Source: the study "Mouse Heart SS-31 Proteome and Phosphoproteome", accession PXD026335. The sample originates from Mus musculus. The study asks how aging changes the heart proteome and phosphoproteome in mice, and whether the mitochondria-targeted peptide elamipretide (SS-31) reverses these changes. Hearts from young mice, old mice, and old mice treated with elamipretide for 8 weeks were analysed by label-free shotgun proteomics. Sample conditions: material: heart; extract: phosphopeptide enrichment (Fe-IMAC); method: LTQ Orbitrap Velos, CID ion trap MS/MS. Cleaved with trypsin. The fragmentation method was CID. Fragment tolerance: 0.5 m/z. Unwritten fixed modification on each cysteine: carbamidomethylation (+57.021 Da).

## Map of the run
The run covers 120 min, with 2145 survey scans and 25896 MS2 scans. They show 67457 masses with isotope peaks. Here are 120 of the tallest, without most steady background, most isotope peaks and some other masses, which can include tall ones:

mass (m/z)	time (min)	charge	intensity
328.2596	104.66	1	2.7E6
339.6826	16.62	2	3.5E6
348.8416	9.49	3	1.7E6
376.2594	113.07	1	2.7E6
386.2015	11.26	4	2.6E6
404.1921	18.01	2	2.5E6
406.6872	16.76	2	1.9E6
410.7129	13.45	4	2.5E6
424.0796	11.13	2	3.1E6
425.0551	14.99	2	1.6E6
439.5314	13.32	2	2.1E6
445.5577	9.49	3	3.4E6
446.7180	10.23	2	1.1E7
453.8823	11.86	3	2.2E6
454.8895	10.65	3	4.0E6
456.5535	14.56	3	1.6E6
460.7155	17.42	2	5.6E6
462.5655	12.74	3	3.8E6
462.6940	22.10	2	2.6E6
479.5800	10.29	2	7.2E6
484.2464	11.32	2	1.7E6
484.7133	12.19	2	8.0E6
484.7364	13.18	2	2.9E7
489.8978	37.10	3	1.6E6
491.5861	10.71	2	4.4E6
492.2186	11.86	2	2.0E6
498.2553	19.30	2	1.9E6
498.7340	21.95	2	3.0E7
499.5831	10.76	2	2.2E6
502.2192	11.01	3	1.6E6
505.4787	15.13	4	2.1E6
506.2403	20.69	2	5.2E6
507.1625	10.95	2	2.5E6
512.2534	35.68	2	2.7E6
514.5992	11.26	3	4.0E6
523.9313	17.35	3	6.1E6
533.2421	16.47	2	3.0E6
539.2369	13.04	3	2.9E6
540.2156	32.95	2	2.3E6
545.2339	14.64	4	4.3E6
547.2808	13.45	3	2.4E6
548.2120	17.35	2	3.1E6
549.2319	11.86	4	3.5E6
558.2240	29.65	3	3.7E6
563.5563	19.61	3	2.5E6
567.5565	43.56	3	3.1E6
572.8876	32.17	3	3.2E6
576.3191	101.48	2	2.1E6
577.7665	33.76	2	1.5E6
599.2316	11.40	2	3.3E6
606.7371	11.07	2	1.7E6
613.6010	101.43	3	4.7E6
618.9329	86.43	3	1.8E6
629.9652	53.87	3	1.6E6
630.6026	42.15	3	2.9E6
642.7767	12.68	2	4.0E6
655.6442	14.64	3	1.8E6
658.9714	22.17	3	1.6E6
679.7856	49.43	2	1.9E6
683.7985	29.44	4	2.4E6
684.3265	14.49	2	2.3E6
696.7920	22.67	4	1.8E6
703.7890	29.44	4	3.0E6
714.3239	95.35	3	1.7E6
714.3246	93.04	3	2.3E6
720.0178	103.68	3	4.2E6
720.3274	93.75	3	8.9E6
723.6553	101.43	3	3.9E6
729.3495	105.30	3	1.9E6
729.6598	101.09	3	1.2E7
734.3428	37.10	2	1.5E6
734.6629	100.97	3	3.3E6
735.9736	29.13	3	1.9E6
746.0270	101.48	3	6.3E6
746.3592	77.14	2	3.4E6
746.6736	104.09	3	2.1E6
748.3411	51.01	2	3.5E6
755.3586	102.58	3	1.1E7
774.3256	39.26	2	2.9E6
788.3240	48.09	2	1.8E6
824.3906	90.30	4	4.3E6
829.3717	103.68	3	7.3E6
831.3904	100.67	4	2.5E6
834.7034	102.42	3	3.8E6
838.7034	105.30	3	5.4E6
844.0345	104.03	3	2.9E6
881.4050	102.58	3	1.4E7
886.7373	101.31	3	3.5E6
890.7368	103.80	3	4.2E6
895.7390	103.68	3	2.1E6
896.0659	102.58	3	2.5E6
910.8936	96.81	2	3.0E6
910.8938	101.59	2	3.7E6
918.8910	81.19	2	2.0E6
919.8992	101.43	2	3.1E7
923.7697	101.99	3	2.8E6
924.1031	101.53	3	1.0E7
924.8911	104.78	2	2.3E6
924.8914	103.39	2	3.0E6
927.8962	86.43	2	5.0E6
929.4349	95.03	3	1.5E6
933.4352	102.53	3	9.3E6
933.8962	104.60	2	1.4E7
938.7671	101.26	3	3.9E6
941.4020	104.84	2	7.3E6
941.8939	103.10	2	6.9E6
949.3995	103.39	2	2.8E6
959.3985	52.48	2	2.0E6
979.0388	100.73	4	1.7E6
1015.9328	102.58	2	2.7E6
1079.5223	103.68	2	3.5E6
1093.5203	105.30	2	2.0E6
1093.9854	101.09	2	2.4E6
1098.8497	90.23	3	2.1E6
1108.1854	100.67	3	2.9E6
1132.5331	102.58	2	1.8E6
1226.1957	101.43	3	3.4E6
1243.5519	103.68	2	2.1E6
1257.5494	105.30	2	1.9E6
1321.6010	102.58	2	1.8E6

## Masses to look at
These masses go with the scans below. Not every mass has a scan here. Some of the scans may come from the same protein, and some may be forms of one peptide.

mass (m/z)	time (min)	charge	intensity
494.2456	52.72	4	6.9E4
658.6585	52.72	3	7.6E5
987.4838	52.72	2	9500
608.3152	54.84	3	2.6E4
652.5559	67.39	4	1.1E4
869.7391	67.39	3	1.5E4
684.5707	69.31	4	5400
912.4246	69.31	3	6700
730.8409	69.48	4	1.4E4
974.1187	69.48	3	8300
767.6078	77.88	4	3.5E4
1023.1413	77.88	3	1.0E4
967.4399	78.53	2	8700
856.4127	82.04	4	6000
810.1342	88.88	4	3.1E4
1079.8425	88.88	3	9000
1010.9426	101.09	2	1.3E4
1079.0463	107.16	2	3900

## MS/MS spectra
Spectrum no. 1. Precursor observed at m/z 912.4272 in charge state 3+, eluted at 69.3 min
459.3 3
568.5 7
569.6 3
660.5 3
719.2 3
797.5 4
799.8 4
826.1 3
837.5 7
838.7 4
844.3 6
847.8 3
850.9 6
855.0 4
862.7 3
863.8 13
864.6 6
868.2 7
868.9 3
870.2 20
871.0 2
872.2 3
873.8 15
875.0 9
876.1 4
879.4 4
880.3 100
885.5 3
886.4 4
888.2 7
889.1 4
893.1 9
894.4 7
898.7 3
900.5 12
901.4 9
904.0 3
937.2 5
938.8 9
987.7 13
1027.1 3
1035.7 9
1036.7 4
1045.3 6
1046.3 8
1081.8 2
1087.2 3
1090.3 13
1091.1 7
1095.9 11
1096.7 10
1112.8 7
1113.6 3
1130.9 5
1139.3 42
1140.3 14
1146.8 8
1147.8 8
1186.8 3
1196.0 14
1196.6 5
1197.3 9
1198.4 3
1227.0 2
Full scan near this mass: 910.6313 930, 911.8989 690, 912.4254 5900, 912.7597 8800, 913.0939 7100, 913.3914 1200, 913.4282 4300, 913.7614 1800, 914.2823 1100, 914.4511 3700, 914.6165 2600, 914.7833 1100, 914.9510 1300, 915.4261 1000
Best hit: GAGCLSTDTGEHLGLQFQQS[Phospho]PKPAR
How sure: confident, 98%
Fragment annotation:
459.3	b5
568.5	y5
569.6	y5 M+1
938.8	y17-H3PO4++
987.7	y17++
1035.7	b20-H3PO4++
1090.3	y20-H3PO4++
1095.9	y19++
1139.3	y20++
1196.0	y21++
1196.6	b23-H3PO4++
1197.3	b22++

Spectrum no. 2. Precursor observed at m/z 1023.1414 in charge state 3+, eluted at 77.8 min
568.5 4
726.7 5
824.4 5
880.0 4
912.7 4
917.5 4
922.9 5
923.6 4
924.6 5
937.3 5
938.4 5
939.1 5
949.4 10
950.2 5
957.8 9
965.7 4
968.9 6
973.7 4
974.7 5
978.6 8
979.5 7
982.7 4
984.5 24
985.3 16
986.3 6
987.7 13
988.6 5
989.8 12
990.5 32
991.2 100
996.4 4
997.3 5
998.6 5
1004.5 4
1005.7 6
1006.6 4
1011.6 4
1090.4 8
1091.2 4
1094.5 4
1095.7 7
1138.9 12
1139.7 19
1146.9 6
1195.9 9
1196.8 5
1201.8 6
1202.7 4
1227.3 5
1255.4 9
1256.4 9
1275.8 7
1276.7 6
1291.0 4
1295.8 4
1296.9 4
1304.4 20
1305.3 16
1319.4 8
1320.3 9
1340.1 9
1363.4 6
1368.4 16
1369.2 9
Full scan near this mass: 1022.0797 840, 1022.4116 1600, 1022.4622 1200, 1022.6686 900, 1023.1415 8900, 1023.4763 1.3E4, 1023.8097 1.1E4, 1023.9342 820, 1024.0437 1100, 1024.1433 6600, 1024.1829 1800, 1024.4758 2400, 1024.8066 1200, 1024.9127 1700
Against scan 1, this peptide measures about 332.14 Da heavier. The peaks in common include that scan's y5, y17++, y19++ and y21++.
Best hit: FGQGAGCLSTDTGEHLGLQFQQS[Phospho]PKPAR
How sure: probable, 95%
Fragment annotation:
568.5	y5
726.7	y13-H3PO4++
937.3	y16++
973.7	y8-H2O
987.7	y17++
990.5	p-H3PO4+++
996.4	y18-H3PO4++
1090.4	y20-H3PO4++
1095.7	y19++
1138.9	y9 or y20++
1146.9	y21-H3PO4++
1195.9	y21++
1201.8	b23-H3PO4++
1255.4	y23-H3PO4++
1275.8	y22++
1304.4	y23++
1319.4	y25-H3PO4++
1340.1	y24++
1368.4	y25++

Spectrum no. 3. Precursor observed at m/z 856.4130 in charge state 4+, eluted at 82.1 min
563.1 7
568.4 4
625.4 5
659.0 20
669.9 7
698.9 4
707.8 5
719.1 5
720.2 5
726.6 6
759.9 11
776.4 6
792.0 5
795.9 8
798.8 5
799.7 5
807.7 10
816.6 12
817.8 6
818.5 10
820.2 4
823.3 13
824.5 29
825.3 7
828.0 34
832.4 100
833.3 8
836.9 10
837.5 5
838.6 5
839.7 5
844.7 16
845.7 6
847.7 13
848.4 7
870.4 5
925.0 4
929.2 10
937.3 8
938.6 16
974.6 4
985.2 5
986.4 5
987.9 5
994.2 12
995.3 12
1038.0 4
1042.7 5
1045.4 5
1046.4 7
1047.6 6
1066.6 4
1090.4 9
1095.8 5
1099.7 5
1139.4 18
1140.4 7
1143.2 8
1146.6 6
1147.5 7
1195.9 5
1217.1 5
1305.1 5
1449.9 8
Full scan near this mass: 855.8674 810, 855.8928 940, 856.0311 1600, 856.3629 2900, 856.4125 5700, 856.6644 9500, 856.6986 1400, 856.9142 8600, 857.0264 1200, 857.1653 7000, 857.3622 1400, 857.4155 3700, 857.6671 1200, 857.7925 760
Against scan 1, the neutral mass is about 687.36 Da heavier. Recurring here: scan 1's y5, y19++ and y20++.
Best hit: KGIGFGQGAGCLSTDTGEHLGLQFQQS[Phospho]PKPAR
How sure: probable, 90%
Fragment annotation:
568.4	y5
659.0	y17+++ or b14-H2O++
669.9	y12-H3PO4++
726.6	y13-H3PO4++
759.9	y20+++
816.6	b9
832.4	p-H3PO4++++
937.3	y16++ or b19++
938.6	y17-H3PO4++
994.2	b20++
1090.4	y20-H3PO4++
1095.8	y19++
1139.4	y20++
1143.2	b23++
1449.9	b15

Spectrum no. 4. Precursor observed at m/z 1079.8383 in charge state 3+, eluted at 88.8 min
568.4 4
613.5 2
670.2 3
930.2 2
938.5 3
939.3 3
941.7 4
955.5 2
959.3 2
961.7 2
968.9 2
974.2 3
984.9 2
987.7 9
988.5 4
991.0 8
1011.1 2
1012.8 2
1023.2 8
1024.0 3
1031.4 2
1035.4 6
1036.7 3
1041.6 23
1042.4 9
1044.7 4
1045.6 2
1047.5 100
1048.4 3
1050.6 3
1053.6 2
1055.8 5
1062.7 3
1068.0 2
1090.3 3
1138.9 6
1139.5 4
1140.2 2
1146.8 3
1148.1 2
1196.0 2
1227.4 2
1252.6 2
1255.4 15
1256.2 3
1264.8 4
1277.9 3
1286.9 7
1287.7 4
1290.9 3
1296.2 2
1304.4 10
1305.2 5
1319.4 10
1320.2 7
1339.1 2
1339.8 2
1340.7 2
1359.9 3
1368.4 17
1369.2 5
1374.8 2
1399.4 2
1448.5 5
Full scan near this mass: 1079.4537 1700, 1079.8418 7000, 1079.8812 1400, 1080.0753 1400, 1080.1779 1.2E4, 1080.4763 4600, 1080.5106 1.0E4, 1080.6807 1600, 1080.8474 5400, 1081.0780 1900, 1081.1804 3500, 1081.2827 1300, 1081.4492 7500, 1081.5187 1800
Compared with scan 2, the neutral mass is about 170.09 Da heavier. The peaks in common include that scan's y5, y17++, y23++, y24++ and y25++.
Best hit: IGFGQGAGCLSTDTGEHLGLQFQQS[Phospho]PKPAR
How sure: probable, 95%
Fragment annotation:
568.4	y5
613.5	b7-H2O
930.2	b19++
987.7	y17++
1041.6	b21-H2O++
1047.5	p-H3PO4+++
1050.6	b21++
1090.3	y20-H3PO4++
1146.8	y21-H3PO4++
1255.4	y23-H3PO4++
1264.8	b13
1286.9	b25-H3PO4++
1290.9	y24-H3PO4++
1304.4	y23++
1319.4	y25-H3PO4++
1339.8	y24++
1368.4	y25++
1399.4	b27-H3PO4++

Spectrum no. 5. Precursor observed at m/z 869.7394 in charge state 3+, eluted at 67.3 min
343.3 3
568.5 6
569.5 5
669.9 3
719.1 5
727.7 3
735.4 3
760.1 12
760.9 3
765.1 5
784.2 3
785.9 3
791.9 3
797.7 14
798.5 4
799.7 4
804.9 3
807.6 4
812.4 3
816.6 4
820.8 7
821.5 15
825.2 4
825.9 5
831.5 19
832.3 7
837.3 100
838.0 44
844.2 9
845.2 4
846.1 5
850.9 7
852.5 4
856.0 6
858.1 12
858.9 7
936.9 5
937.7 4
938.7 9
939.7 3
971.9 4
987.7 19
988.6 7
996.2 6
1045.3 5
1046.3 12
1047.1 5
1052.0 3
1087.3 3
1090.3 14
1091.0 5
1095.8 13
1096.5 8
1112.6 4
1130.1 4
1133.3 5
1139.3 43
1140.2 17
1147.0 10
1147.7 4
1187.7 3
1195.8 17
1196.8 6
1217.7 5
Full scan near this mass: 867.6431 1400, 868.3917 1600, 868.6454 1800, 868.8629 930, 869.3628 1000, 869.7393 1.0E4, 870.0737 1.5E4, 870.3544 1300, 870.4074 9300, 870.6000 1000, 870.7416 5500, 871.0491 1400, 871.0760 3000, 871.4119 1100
Relative to scan 1, this peptide measures about 128.06 Da lighter. The peaks in common include scan 1's y5, y17++, y19++, y20++ and y21++.
Best hit: GCLSTDTGEHLGLQFQQS[Phospho]PKPAR
How sure: confident, 99%
Fragment annotation:
343.3	y3
568.5	y5
669.9	y12-H3PO4++
719.1	y12++
760.1	y20+++
797.7	y21+++
837.3	p-H3PO4+++
844.2	y14++
938.7	y17-H3PO4++
987.7	y17++
996.2	y18-H3PO4++
1090.3	y20-H3PO4++
1095.8	y19++
1139.3	y20++
1147.0	y21-H3PO4++
1195.8	y21++

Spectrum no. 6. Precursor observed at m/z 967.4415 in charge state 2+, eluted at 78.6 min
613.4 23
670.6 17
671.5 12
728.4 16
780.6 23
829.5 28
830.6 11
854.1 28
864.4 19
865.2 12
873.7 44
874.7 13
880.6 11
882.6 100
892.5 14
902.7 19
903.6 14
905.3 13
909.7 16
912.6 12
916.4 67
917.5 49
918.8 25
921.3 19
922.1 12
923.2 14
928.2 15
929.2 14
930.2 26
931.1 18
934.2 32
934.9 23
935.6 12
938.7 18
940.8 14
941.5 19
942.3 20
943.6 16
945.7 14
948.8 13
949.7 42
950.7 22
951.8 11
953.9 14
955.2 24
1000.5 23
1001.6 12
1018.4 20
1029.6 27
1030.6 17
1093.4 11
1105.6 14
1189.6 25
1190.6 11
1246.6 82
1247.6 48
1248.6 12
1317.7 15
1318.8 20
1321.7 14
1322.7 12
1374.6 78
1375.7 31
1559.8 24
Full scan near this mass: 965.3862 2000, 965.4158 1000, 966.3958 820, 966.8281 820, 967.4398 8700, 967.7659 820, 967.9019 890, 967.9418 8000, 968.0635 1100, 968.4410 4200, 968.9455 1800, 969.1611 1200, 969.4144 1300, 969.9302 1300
Best hit: GIGFGQGAGCLSTDTGEHLG
How sure: confident, 99%
Fragment annotation:
613.4	y6
728.4	y7 or b9-NH3
780.6	y16++
829.5	y8
830.6	y8 M+1
854.1	y17++
873.7	b18++ or y18-H2O++
882.6	y18++
916.4	y9
917.5	y9 M+1
930.2	b19++ or y19-H2O++
1000.5	b11-H2O
1001.6	b11-H2O M+1
1029.6	y10
1030.6	y10 M+1
1105.6	b12
1189.6	y11
1190.6	y11 M+1
1246.6	y12
1247.6	y12 M+1
1317.7	y13
1321.7	b14
1322.7	b14 M+1
1374.6	y14
1375.7	y14 M+1
1559.8	y16

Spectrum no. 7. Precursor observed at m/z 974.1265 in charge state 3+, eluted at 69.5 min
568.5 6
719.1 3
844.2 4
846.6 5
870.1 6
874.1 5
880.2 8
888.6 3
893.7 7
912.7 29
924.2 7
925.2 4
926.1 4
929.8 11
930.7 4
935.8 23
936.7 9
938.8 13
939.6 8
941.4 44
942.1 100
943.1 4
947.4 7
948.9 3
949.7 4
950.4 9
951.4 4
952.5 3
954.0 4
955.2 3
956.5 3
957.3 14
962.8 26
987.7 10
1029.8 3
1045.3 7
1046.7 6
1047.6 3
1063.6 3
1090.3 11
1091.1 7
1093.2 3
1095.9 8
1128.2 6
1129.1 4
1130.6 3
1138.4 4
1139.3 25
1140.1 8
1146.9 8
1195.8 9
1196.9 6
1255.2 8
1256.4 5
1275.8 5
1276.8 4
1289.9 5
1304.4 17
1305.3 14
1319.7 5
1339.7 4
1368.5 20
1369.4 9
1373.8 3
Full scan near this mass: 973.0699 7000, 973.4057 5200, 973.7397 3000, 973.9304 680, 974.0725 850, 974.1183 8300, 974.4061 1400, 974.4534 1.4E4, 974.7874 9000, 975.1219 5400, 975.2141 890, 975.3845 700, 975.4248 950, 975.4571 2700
Relative to scan 2, this peptide measures about 147.04 Da lighter. Shared peaks include that scan's y5, y17++, y21++, y22++, y23++, y24++ and y25++.
Best hit: GQGAGCLSTDTGEHLGLQFQQS[Phospho]PKPAR
How sure: confident, 99%
Fragment annotation:
568.5	y5
912.7	y25+++
938.8	y17-H3PO4++
941.4	p-H3PO4+++
947.4	b10
987.7	y17++
1046.7	y19-H3PO4++
1090.3	y20-H3PO4++
1128.2	b22-H3PO4++
1139.3	y20++
1146.9	y21-H3PO4++
1195.8	y21++
1255.2	y23-H3PO4++
1275.8	y22++
1304.4	y23++
1339.7	y24++
1368.5	y25++
1373.8	b26++

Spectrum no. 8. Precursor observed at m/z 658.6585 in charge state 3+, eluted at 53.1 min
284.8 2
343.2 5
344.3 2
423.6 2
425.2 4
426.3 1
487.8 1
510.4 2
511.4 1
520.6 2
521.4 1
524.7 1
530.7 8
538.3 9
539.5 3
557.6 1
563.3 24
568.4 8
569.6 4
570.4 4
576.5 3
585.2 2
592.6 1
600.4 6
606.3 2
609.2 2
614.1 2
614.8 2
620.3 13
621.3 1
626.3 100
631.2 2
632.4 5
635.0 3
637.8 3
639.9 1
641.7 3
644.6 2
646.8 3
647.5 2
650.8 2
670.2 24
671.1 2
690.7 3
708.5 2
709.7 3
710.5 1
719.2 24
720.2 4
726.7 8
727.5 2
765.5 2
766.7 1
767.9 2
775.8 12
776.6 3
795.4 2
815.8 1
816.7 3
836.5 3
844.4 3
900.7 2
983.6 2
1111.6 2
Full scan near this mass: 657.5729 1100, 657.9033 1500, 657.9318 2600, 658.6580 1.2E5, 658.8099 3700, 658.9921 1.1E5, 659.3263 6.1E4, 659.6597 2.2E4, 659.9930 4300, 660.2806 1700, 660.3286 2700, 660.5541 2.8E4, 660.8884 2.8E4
Compared with scan 5, the neutral mass is about 633.24 Da lighter. The peaks in common include that scan's y3, y5 and y12++.
Best hit: TGEHLGLQFQQS[Phospho]PKPAR
How sure: confident, 99%
Fragment annotation:
343.2	y3
425.2	b4
426.3	b4 M+1
530.7	y14-H3PO4+++
538.3	b5
539.5	b5 M+1
563.3	y14+++
568.4	y5
620.3	b11++
626.3	p-H3PO4+++
670.2	y12-H3PO4++
708.5	b7
719.2	y12++
775.8	y13++
836.5	b8

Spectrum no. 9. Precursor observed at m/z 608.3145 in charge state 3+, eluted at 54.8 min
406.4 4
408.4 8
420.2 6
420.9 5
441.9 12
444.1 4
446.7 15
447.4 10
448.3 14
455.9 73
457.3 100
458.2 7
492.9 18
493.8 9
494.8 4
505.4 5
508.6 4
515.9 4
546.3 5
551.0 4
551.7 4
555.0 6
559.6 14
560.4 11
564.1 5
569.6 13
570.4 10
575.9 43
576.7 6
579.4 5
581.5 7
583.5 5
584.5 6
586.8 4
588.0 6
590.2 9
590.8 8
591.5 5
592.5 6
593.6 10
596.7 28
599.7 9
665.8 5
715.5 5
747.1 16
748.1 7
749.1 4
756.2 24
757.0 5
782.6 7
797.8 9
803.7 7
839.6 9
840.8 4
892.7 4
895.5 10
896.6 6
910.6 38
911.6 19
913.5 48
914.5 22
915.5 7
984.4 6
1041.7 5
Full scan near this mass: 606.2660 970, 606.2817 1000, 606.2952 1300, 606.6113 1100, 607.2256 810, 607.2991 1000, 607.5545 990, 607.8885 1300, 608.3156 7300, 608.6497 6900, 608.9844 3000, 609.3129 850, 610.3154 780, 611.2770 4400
Best hit: AKIPGTGTLAPTASVS[Phospho]GSK
How sure: possible, 55%
Alternatives: AKIPGTGTLAPTASVSGS[Phospho]K (unlikely, 30%); AKIPGTGTLAPTAS[Phospho]VSGSK (unlikely, 15%)
The fragments leave the site open.
Fragment annotation (first sequence):
408.4	y9-H3PO4++
448.3	y9-H2O++
455.9	b10++
457.3	y9++
492.9	y10++
546.3	y6-H3PO4
551.0	y12-H3PO4++
555.0	b12++
575.9	p-H3PO4+++
590.8	b13++ or y12-H2O++
599.7	y12++
715.5	y7
756.2	y16++
839.6	b9
840.8	b9 M+1
910.6	b10
911.6	b10 M+1
913.5	y9
914.5	y9 M+1
984.4	y10

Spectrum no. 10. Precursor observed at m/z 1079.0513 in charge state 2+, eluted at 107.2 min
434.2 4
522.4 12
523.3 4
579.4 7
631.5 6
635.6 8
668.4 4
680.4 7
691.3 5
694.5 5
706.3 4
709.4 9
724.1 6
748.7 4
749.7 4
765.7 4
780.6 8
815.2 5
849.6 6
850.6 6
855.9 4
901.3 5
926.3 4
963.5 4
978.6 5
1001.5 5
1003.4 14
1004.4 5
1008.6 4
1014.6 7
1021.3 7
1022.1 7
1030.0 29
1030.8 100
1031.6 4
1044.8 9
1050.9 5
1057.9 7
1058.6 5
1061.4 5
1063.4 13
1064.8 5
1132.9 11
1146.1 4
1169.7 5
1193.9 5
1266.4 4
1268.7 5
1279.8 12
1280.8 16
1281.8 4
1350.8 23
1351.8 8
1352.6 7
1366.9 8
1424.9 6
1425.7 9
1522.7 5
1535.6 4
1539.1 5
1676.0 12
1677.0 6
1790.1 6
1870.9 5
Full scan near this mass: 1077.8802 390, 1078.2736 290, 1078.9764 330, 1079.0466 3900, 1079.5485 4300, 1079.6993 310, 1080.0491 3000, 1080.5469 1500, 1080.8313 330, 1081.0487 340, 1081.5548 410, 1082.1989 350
Best hit: S[Phospho]LSNPDIASETLTLLSFLR
How sure: likely, 80%
Alternatives: SLS[Phospho]NPDIASETLTLLSFLR (unlikely, 15%)
The fragments leave the site open.
Fragment annotation (first sequence):
522.4	y4
523.3	y4 M+1
579.4	b5
709.4	b7-H3PO4
748.7	y6
780.6	b8-H3PO4
849.6	y7
850.6	a8
1030.0	p-H3PO4++
1063.4	y9
1279.8	y11
1350.8	y12
1351.8	y12 M+1
1424.9	b14-H3PO4
1522.7	b14
1676.0	y15
1677.0	y15 M+1
1790.1	y16

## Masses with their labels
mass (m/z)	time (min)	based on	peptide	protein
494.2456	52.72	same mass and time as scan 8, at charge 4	TGEHLGLQFQQS[Phospho]PKPAR	Csrp3
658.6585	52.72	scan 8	TGEHLGLQFQQS[Phospho]PKPAR	Csrp3
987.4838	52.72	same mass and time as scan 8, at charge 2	TGEHLGLQFQQS[Phospho]PKPAR	Csrp3
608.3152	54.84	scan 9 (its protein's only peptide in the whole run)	AKIPGTGTLAPTASVS[Phospho]GSK (site uncertain)	Rtn2 (rests on one peptide)
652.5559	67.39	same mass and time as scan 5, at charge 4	GCLSTDTGEHLGLQFQQS[Phospho]PKPAR	Csrp3
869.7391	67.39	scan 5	GCLSTDTGEHLGLQFQQS[Phospho]PKPAR	Csrp3
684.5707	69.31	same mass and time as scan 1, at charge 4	GAGCLSTDTGEHLGLQFQQS[Phospho]PKPAR	Csrp3
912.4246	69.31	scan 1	GAGCLSTDTGEHLGLQFQQS[Phospho]PKPAR	Csrp3
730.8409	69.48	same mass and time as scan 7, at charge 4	GQGAGCLSTDTGEHLGLQFQQS[Phospho]PKPAR	Csrp3
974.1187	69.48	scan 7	GQGAGCLSTDTGEHLGLQFQQS[Phospho]PKPAR	Csrp3
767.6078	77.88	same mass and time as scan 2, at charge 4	FGQGAGCLSTDTGEHLGLQFQQS[Phospho]PKPAR	Csrp3
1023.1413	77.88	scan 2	FGQGAGCLSTDTGEHLGLQFQQS[Phospho]PKPAR	Csrp3
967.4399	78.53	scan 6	GIGFGQGAGCLSTDTGEHLG	Csrp3
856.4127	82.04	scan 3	KGIGFGQGAGCLSTDTGEHLGLQFQQS[Phospho]PKPAR	Csrp3
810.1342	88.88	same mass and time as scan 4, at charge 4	IGFGQGAGCLSTDTGEHLGLQFQQS[Phospho]PKPAR	Csrp3
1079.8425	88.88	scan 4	IGFGQGAGCLSTDTGEHLGLQFQQS[Phospho]PKPAR	Csrp3
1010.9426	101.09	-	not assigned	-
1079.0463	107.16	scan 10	S[Phospho]LSNPDIASETLTLLSFLR (site uncertain)	Arhgef17

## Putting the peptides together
- Scans 1, 2, 3, 4, 5, 6, 7 and 8: 8 peptides of Cysteine and glycine-rich protein 3 (Csrp3, P50462). These scans cover residues 69-100 of its 194 residues.